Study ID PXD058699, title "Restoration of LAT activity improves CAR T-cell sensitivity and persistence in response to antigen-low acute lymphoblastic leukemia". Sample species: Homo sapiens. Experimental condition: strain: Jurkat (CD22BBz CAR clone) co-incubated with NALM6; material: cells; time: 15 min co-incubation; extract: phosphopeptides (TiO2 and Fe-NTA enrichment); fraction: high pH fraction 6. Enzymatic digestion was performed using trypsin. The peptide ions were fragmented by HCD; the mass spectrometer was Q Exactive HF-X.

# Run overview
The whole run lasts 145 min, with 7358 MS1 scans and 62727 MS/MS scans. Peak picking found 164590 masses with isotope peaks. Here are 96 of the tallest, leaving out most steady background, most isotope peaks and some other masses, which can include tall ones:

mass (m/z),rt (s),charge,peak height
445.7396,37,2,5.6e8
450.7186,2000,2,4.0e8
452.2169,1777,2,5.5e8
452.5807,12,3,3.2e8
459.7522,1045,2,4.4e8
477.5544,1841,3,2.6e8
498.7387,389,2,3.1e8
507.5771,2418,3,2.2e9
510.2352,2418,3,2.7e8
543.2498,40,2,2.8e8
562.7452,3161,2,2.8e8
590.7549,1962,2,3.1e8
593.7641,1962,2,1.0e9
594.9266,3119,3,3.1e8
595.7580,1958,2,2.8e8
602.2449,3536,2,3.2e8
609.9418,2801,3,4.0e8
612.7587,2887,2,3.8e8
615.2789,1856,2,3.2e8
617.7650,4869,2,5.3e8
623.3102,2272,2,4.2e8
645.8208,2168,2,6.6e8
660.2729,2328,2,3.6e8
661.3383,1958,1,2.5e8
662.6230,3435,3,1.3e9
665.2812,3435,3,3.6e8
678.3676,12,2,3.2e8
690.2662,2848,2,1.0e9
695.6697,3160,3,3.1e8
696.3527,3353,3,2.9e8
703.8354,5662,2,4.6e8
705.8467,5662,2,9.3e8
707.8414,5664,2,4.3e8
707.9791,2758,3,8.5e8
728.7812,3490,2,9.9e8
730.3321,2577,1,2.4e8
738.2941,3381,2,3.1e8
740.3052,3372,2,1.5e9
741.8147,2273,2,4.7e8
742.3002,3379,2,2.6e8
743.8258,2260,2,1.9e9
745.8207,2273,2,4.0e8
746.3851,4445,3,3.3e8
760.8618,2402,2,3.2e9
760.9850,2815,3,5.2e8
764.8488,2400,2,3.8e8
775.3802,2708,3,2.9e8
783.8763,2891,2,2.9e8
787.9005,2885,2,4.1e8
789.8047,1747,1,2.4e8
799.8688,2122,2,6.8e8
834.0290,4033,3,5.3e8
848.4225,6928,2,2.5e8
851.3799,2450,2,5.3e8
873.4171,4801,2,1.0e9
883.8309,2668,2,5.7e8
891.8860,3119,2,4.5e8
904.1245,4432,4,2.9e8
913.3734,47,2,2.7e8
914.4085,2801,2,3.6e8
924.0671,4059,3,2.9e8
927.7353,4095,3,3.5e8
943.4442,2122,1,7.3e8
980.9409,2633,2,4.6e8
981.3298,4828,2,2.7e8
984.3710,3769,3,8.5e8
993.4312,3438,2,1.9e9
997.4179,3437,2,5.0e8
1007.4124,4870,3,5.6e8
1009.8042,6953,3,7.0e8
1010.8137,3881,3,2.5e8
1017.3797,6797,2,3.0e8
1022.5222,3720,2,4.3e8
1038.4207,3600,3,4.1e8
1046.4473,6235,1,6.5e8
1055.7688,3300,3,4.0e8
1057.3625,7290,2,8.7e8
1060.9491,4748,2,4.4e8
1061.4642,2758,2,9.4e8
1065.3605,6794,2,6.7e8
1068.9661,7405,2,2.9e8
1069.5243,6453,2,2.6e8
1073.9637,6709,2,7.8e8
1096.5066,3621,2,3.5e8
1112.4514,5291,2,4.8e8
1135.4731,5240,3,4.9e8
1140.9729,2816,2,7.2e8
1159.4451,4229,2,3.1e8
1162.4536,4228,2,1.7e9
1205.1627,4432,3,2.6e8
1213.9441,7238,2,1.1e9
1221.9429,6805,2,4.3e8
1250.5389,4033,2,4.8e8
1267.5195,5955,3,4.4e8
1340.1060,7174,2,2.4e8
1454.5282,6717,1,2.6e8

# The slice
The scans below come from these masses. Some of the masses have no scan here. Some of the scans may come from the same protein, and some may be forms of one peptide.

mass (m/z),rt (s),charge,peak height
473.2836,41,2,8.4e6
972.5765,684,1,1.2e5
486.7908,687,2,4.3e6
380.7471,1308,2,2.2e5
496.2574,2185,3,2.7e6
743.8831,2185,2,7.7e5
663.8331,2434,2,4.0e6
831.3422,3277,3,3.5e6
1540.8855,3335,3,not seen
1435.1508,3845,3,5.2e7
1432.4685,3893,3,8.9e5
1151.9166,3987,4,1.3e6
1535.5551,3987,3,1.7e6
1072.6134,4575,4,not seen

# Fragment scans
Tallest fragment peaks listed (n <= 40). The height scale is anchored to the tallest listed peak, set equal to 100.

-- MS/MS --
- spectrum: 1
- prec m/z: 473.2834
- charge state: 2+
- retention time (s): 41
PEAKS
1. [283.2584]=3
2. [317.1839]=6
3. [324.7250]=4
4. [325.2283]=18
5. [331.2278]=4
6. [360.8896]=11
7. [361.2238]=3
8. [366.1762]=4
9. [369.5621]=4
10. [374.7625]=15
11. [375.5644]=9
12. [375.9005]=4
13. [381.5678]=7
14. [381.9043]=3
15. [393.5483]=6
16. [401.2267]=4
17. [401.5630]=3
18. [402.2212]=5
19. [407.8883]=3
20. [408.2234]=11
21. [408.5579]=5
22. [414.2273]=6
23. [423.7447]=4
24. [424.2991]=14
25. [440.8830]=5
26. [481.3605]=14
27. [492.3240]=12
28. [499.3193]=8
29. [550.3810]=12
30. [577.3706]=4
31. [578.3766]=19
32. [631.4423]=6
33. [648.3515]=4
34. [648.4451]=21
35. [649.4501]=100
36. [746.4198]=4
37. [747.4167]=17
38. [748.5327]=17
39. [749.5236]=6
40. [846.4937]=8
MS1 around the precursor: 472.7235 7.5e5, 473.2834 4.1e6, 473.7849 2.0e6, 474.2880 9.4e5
Likeliest peptide: VVVS[Phospho]PTK[Label:2H(4)]K[Label:2H(4)]
P(correct): 0.98
Ion assignments:
283.2584 y(2)+
325.2283 y(6)-H3PO4++
331.2278 internal PTK[Label:2H(4)]
374.7625 y(7)-H3PO4++
423.7447 y(7)++
424.2991 p-H3PO4++
481.3605 y(4)+
550.3810 y(5)-H3PO4+
648.3515 y(5)+
649.4501 y(6)-H3PO4+
747.4167 y(6)+
846.4937 y(7)+

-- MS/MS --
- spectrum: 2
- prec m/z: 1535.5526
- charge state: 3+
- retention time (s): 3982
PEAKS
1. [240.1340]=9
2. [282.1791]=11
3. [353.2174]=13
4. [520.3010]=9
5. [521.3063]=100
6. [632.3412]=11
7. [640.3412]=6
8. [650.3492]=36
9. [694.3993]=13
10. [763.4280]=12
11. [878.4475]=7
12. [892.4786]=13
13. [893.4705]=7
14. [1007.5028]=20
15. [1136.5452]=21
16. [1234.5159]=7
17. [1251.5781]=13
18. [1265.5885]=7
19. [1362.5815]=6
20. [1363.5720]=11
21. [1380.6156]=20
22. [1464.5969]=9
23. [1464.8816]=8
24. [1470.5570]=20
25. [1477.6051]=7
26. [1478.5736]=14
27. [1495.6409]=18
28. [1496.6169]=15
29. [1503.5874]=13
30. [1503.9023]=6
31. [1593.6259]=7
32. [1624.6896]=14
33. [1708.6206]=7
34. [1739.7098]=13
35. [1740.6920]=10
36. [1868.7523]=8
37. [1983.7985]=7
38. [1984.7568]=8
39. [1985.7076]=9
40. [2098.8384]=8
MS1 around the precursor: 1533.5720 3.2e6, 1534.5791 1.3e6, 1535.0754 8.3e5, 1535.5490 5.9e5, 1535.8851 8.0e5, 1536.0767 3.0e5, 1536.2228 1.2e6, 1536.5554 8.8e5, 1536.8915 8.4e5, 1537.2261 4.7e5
Likeliest peptide: NAK[Label:2H(4)]K[Label:2H(4)]EDS[Phospho]DEEEDDDS[Phospho]EEDEEDDEDEDEDEDEIEPAAMK[Label:2H(4)]
P(correct): 0.99
Ion assignments:
240.1340 internal PAA
282.1791 y(2)+
353.2174 y(3)+
521.3063 y(5)+
632.3412 y(6)-H2O+
650.3492 y(6)+
694.3993 b(6)+
763.4280 y(7)+
878.4475 b(8)-H3PO4+
892.4786 y(8)+
1007.5028 y(9)+
1136.5452 y(10)+
1234.5159 b(10)+
1251.5781 y(11)+
1265.5885 b(11)-H3PO4+
1363.5720 b(11)+
1380.6156 y(12)+
1478.5736 b(12)+
1495.6409 y(13)+
1593.6259 b(13)+
1624.6896 y(14)+
1708.6206 b(14)+
1739.7098 y(15)+
1868.7523 y(16)+
1983.7985 y(17)+
2098.8384 y(18)+

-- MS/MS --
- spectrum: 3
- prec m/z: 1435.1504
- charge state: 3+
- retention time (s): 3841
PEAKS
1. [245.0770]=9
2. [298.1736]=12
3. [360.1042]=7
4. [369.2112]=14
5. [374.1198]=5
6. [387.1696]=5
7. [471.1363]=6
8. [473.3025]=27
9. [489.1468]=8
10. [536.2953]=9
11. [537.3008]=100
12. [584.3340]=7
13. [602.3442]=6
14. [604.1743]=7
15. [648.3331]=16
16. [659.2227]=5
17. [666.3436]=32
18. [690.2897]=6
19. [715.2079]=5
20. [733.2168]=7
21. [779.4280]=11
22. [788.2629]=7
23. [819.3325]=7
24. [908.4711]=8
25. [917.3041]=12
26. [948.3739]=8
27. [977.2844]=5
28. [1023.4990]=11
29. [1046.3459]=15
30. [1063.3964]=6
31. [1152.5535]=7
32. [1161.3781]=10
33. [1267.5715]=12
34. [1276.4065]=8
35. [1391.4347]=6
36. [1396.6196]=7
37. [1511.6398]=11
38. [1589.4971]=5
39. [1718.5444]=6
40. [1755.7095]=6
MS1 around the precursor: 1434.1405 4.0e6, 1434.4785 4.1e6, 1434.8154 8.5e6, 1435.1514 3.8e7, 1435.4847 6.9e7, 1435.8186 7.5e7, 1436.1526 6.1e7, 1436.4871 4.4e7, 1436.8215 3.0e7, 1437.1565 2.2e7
Likeliest peptide: K[Label:2H(4)]EDS[Phospho]DEEEDDDS[Phospho]EEDEEDDEDEDEDEDEIEPAAM[Oxidation]K[Label:2H(4)]
P(correct): 0.99
Ion assignments:
245.0770 internal ED
298.1736 y(2)+
360.1042 internal EDD
369.2112 y(3)+
374.1198 internal DEE
387.1696 internal PAAM[Oxidation]
473.3025 y(5)-CH4SO+
489.1468 internal EEDD
537.3008 y(5)+
602.3442 y(6)-CH4SO+
648.3331 y(6)-H2O+
659.2227 b(5)+
666.3436 y(6)+
690.2897 b(6)-H3PO4+
779.4280 y(7)+
788.2629 b(6)+
819.3325 b(7)-H3PO4+
908.4711 y(8)+
917.3041 b(7)+
948.3739 b(8)-H3PO4+
1023.4990 y(9)+
1046.3459 b(8)+
1063.3964 b(9)-H3PO4+
1161.3781 b(9)+
1267.5715 y(11)+
1276.4065 b(10)+
1391.4347 b(11)+
1396.6196 y(12)+
1511.6398 y(13)+
1589.4971 b(13)-H3PO4+
1718.5444 b(14)-H3PO4+
1755.7095 y(15)+

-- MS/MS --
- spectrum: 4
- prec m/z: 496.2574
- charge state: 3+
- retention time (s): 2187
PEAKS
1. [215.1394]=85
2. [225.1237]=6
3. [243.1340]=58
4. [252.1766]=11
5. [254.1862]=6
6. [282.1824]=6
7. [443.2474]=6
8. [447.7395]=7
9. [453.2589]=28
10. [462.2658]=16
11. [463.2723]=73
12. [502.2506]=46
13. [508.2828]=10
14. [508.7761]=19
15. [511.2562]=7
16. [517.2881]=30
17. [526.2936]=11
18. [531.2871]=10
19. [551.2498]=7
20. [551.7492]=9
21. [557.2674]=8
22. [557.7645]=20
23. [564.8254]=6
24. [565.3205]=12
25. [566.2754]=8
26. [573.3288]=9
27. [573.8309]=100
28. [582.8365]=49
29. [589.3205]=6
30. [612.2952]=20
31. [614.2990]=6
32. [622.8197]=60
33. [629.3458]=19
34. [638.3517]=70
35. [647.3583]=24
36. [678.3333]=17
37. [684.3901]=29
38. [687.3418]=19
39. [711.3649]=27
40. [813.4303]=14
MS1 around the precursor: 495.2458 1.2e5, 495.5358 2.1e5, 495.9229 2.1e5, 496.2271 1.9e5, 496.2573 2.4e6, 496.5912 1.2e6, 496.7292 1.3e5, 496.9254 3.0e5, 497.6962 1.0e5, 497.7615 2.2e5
Likeliest peptide: LELQGPR[Label:13C(6)]GS[Phospho]PNAR[Label:13C(6)]
P(correct): 0.99
Ion assignments:
215.1394 a(2)+
225.1237 b(2)-H2O+
243.1340 b(2)+
252.1766 y(2)+
453.2589 y(9)-H3PO4++
463.2723 y(4)+
502.2506 y(9)++
517.2881 y(10)-H3PO4++
557.2674 y(10)-H2O++
557.7645 y(10)-NH3++
566.2754 y(10)++
573.8309 y(11)-H3PO4++
589.3205 y(6)-H3PO4+
622.8197 y(11)++
638.3517 b(6)+
678.3333 y(12)-H2O++
687.3418 y(12)++

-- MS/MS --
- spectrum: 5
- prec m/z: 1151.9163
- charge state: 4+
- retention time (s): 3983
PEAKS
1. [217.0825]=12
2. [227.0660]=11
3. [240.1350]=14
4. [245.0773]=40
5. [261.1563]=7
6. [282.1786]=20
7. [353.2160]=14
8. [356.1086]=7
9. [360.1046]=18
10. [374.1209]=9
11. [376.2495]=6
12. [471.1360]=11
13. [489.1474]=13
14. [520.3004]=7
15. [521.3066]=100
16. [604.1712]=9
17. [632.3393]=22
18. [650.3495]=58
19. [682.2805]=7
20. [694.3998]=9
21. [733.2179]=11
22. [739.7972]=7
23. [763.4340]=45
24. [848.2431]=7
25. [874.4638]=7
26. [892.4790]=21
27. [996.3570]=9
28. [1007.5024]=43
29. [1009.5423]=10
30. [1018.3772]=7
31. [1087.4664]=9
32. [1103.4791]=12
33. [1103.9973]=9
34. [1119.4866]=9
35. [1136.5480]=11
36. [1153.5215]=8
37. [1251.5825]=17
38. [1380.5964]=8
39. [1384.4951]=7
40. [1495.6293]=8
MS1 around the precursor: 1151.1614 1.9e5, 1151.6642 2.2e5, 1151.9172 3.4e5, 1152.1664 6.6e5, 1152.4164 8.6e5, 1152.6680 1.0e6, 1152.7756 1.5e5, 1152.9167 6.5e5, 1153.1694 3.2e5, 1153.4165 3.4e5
Same neutral mass as scan 2, at another charge and at about the same time. Shared peaks include scan 2's y(5)+, y(6)+, y(7)+, y(8)+, y(9)+, y(10)+, y(11)+ and y(13)+.
Likeliest peptide: NAK[Label:2H(4)]K[Label:2H(4)]EDS[Phospho]DEEEDDDS[Phospho]EEDEEDDEDEDEDEDEIEPAAMK[Label:2H(4)]
P(correct): 0.90
Ion assignments:
217.0825 internal ED-CO
227.0660 internal ED-H2O
240.1350 internal PAA
245.0773 internal ED
261.1563 y(5)++
282.1786 y(2)+
353.2160 y(3)+
356.1086 internal DEE-H2O
360.1046 internal EDD
374.1209 internal DEE
489.1474 internal EEDD
521.3066 y(5)+
632.3393 y(6)-H2O+
650.3495 y(6)+
682.2805 b(11)++
694.3998 b(6)+
739.7972 b(12)++
763.4340 y(7)+
874.4638 y(8)-H2O+
892.4790 y(8)+
1007.5024 y(9)+
1018.3772 b(17)-H3PO4++
1087.4664 b(9)-H2O+
1136.5480 y(10)+
1251.5825 y(11)+
1495.6293 y(13)+

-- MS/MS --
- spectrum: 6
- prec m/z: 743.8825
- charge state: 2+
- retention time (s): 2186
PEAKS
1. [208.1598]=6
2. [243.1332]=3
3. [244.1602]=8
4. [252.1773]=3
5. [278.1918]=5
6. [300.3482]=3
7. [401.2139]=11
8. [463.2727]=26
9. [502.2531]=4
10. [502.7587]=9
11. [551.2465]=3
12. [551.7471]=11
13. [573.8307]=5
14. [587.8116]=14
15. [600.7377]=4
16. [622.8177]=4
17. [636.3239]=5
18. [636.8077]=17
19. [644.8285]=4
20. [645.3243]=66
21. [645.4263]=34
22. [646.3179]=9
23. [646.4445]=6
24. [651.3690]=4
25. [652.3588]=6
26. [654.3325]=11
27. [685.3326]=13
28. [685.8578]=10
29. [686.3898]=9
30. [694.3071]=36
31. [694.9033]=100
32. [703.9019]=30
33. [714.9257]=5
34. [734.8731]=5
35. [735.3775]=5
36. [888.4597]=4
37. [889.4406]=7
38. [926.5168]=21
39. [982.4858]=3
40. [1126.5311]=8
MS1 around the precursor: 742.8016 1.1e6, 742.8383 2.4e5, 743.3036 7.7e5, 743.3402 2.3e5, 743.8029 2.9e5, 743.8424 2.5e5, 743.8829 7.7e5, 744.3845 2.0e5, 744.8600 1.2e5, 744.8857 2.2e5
Same neutral mass as scan 4, at another charge and at about the same time. Shared peaks include that scan's b(2)+, y(2)+, y(4)+, y(9)++ and y(11)++.
Likeliest peptide: LELQGPR[Label:13C(6)]GS[Phospho]PNAR[Label:13C(6)]
P(correct): 0.60
Ion assignments:
243.1332 b(2)+
252.1773 y(2)+
463.2727 y(4)+
502.2531 y(9)++
573.8307 y(11)-H3PO4++
622.8177 y(11)++
694.9033 p-H3PO4++
734.8731 p-H2O++
735.3775 p-NH3++
926.5168 b(9)-H3PO4+

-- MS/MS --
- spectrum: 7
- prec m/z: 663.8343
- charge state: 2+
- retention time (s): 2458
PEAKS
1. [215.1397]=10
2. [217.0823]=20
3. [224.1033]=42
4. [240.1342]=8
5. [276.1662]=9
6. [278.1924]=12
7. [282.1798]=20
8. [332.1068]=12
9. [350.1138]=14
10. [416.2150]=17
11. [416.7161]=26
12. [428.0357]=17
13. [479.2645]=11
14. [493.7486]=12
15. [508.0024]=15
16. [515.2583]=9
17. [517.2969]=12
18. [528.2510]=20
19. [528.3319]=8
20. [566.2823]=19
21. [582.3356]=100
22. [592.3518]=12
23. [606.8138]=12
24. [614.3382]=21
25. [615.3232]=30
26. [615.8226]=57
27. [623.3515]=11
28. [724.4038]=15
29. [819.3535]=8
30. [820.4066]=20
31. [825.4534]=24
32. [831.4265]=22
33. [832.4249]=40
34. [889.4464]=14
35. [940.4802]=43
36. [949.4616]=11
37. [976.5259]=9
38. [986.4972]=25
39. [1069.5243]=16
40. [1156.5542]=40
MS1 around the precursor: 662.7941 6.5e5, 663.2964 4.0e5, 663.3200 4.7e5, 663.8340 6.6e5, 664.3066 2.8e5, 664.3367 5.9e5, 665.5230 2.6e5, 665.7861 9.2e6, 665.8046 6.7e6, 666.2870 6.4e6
Likeliest peptide: GLSEDTTEETLK[Label:2H(4)]
P(correct): 0.99
Ion assignments:
240.1342 b(3)-H2O+
623.3515 y(5)+
724.4038 y(6)+
825.4534 y(7)+
940.4802 y(8)+
1069.5243 y(9)+
1156.5542 y(10)+

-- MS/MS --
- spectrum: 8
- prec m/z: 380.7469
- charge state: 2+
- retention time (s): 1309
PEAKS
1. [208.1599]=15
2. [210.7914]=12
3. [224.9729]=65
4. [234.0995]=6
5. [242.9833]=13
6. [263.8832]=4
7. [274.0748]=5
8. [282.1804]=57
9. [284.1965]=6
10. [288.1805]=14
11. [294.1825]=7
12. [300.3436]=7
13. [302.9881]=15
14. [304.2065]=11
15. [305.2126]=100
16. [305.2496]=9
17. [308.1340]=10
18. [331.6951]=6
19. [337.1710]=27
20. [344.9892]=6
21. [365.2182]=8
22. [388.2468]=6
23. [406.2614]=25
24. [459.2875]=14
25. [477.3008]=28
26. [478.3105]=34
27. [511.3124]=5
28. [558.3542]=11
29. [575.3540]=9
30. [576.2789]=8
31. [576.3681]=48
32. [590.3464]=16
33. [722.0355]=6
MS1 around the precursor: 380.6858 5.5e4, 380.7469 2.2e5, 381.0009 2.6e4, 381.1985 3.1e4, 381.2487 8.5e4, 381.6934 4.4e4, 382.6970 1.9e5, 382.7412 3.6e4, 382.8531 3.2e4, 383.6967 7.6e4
Likeliest peptide: ALVATPGK[Label:2H(4)]
P(correct): 0.99
Ion assignments:
208.1599 y(2)+
284.1965 b(3)+
305.2126 y(3)+
388.2468 y(4)-H2O+
406.2614 y(4)+
459.2875 y(5)-H2O+
477.3008 y(5)+
558.3542 y(6)-H2O+
576.3681 y(6)+

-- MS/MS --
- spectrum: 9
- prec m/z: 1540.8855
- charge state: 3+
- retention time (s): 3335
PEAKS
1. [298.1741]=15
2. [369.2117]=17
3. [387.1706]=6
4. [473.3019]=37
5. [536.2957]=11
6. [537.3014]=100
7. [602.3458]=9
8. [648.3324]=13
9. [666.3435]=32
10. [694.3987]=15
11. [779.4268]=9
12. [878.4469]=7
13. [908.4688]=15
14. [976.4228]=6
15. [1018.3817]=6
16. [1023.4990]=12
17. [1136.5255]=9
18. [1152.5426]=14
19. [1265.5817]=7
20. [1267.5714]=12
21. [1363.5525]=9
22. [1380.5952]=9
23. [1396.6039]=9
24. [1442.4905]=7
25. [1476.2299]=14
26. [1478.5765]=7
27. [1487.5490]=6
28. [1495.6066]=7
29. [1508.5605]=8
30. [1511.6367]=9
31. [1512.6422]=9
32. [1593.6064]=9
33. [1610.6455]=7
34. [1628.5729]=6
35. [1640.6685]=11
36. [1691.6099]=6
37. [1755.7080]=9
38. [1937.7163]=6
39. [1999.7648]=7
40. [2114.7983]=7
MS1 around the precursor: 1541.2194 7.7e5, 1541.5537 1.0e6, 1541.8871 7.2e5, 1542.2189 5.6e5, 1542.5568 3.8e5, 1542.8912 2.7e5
Compared with scan 5, this peptide measures about 16.00 Da heavier. Shared peaks include that scan's b(6)+. Shifted by that mass: scan 5's y(2)+ to 298.1741, y(3)+ to 369.2117, y(5)+ to 537.3014, y(6)+ to 666.3435, y(7)+ to 779.4268.
Likeliest peptide: NAK[Label:2H(4)]K[Label:2H(4)]EDS[Phospho]DEEEDDDS[Phospho]EEDEEDDEDEDEDEDEIEPAAM[Oxidation]K[Label:2H(4)]
P(correct): 0.99
Ion assignments:
298.1741 y(2)+
369.2117 y(3)+
387.1706 internal PAAM[Oxidation]
473.3019 y(5)-CH4SO+
537.3014 y(5)+
602.3458 y(6)-CH4SO+
648.3324 y(6)-H2O+
666.3435 y(6)+
694.3987 b(6)+
779.4268 y(7)+
878.4469 b(8)-H3PO4+
908.4688 y(8)+
976.4228 b(8)+
1018.3817 b(17)-H3PO4++
1023.4990 y(9)+
1136.5255 b(10)-H3PO4+
1152.5426 y(10)+
1265.5817 b(11)-H3PO4+
1267.5714 y(11)+
1363.5525 b(11)+
1380.5952 b(12)-H3PO4+
1396.6039 y(12)+
1478.5765 b(12)+
1511.6367 y(13)+
1512.6422 y(13)+ isotope
1593.6064 b(13)+
1610.6455 b(14)-H3PO4+
1640.6685 y(14)+
1691.6099 b(14)-NH3+
1755.7080 y(15)+
1999.7648 y(17)+
2114.7983 y(18)+

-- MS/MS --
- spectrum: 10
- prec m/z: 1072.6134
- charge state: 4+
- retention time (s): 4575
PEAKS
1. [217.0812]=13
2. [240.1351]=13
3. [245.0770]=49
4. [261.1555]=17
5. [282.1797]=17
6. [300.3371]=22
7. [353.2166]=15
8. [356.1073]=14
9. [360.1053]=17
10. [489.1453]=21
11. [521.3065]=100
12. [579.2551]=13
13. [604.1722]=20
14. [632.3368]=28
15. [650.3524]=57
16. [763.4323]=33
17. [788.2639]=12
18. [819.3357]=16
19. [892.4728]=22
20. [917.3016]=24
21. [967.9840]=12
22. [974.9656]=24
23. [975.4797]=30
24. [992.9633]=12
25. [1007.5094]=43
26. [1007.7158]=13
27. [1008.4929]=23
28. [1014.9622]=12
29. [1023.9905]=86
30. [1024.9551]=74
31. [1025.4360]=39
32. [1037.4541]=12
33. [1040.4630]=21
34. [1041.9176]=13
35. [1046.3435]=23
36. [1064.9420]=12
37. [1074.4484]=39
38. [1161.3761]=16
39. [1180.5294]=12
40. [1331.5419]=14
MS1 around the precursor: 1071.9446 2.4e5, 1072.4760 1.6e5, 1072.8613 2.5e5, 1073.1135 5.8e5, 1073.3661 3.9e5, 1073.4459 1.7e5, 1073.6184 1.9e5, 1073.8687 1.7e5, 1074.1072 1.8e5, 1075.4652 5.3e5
Against scan 3, this peptide measures about 16.00 Da lighter. Shared peaks include that scan's b(6)+, b(7)+, b(8)+ and b(9)+. Shifted by that mass: that scan's y(5)+ to 521.3065, y(6)+ to 650.3524, y(7)+ to 763.4323, y(8)+ to 892.4728, y(9)+ to 1007.5094.
Likeliest peptide: K[Label:2H(4)]EDS[Phospho]DEEEDDDS[Phospho]EEDEEDDEDEDEDEDEIEPAAMK[Label:2H(4)]
P(correct): 0.90
Ion assignments:
217.0812 internal ED-CO
240.1351 internal PAA
245.0770 internal ED
261.1555 y(5)++
282.1797 y(2)+
353.2166 y(3)+
360.1053 internal EDD
489.1453 internal EEDD
521.3065 y(5)+
632.3368 y(6)-H2O+
650.3524 y(6)+
763.4323 y(7)+
788.2639 b(6)+
819.3357 b(7)-H3PO4+
892.4728 y(8)+
917.3016 b(7)+
1007.5094 y(9)+
1046.3435 b(8)+
1161.3761 b(9)+

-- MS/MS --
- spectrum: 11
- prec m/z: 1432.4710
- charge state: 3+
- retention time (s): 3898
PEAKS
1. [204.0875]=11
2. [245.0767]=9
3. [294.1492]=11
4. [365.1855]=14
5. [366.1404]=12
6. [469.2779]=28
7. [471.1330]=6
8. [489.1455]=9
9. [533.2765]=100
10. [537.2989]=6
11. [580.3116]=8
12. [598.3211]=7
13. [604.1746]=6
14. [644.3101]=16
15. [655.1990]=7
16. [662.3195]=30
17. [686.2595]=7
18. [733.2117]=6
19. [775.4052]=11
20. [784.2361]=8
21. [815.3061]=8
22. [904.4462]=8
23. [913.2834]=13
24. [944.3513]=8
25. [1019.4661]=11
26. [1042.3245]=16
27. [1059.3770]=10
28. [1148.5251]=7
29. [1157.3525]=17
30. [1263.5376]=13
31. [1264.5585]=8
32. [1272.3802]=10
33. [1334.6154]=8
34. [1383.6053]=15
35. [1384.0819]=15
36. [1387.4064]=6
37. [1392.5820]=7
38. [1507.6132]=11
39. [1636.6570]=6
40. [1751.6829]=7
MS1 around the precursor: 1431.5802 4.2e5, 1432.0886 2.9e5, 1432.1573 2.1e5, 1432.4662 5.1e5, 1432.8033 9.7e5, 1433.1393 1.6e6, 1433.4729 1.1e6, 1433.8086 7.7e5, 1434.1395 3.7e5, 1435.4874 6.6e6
Likeliest peptide: KEDS[Phospho]DEEEDDDS[Phospho]EEDEEDDEDEDEDEDEIEPAAM[Oxidation]K
P(correct): 0.99
Ion assignments:
245.0767 internal ED
294.1492 y(2)+
365.1855 y(3)+
469.2779 y(5)-CH4SO+
489.1455 internal EEDD
533.2765 y(5)+
598.3211 y(6)-CH4SO+
644.3101 y(6)-H2O+
655.1990 b(5)+
662.3195 y(6)+
686.2595 b(6)-H3PO4+
775.4052 y(7)+
784.2361 b(6)+
815.3061 b(7)-H3PO4+
904.4462 y(8)+
913.2834 b(7)+
944.3513 b(8)-H3PO4+
1019.4661 y(9)+
1042.3245 b(8)+
1059.3770 b(9)-H3PO4+
1148.5251 y(10)+
1157.3525 b(9)+
1263.5376 y(11)+
1272.3802 b(10)+
1387.4064 b(11)+
1392.5820 y(12)+
1507.6132 y(13)+
1636.6570 y(14)+
1751.6829 y(15)+

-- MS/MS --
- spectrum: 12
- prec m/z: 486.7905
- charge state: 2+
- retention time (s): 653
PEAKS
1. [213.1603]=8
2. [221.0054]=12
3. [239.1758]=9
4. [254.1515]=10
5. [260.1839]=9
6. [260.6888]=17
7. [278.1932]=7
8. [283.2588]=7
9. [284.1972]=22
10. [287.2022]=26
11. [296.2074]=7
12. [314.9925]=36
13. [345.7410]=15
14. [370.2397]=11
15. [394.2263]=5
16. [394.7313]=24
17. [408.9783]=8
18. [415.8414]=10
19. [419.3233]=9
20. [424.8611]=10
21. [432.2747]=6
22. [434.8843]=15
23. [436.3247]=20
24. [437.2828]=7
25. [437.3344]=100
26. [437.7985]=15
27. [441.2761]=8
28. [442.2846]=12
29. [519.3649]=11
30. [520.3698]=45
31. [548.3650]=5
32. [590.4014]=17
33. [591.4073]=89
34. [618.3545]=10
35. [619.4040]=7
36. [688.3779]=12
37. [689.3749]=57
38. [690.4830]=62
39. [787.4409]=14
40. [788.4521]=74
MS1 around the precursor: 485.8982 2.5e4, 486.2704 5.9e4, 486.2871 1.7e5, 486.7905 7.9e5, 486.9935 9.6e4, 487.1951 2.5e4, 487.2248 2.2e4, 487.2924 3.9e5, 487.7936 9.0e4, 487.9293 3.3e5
Against scan 8, this peptide measures about 212.09 Da heavier. The peaks in common include scan 8's b(3)+. Shifted by that mass: that scan's y(4)+ to 618.3545 (y(5)+ here), y(6)+ to 788.4521 (y(7)+ here).
Likeliest peptide: ALVAT[Phospho]PGK[Label:2H(4)]K[Label:2H(4)]
P(correct): 0.99
Ion assignments:
213.1603 internal LV
260.6888 y(5)-H3PO4++
283.2588 y(2)+
284.1972 b(3)+
287.2022 internal PGK[Label:2H(4)]
296.2074 y(6)-H3PO4++
345.7410 y(7)-H3PO4++
394.7313 y(7)++
419.3233 y(4)-H2O+
437.3344 y(4)+
437.7985 p-H3PO4++
520.3698 y(5)-H3PO4+
591.4073 y(6)-H3PO4+
618.3545 y(5)+
690.4830 y(7)-H3PO4+
788.4521 y(7)+

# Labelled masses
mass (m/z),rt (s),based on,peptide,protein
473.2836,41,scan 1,VVVS[Phospho]PTK[Label:2H(4)]K[Label:2H(4)],NCL
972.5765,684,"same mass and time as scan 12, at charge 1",ALVAT[Phospho]PGK[Label:2H(4)]K[Label:2H(4)],NCL
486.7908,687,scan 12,ALVAT[Phospho]PGK[Label:2H(4)]K[Label:2H(4)],NCL
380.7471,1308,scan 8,ALVATPGK[Label:2H(4)],NCL
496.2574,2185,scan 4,LELQGPR[Label:13C(6)]GS[Phospho]PNAR[Label:13C(6)],NCL
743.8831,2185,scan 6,LELQGPR[Label:13C(6)]GS[Phospho]PNAR[Label:13C(6)] (uncertain),"NCL, if the peptide is right"
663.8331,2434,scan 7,GLSEDTTEETLK[Label:2H(4)],NCL
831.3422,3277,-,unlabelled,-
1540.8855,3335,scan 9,NAK[Label:2H(4)]K[Label:2H(4)]EDS[Phospho]DEEEDDDS[Phospho]EEDEEDDEDEDEDEDEIEPAAM[Oxidation]K[Label:2H(4)],NCL
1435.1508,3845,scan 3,K[Label:2H(4)]EDS[Phospho]DEEEDDDS[Phospho]EEDEEDDEDEDEDEDEIEPAAM[Oxidation]K[Label:2H(4)],NCL
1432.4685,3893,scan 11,KEDS[Phospho]DEEEDDDS[Phospho]EEDEEDDEDEDEDEDEIEPAAM[Oxidation]K,NCL
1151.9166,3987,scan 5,NAK[Label:2H(4)]K[Label:2H(4)]EDS[Phospho]DEEEDDDS[Phospho]EEDEEDDEDEDEDEDEIEPAAMK[Label:2H(4)],NCL
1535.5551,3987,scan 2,NAK[Label:2H(4)]K[Label:2H(4)]EDS[Phospho]DEEEDDDS[Phospho]EEDEEDDEDEDEDEDEIEPAAMK[Label:2H(4)],NCL
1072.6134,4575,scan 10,K[Label:2H(4)]EDS[Phospho]DEEEDDDS[Phospho]EEDEEDDEDEDEDEDEIEPAAMK[Label:2H(4)],NCL

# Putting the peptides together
- Scans 1, 2, 3, 4, 5, 7, 8, 9, 10, 11 and 12: 7 peptides of Nucleolin (NCL, P19338). These scans cover residues 64-71, 117-125, 139-176, 555-567 and 578-589 of its 710 residues. Scan 6 may belong here too.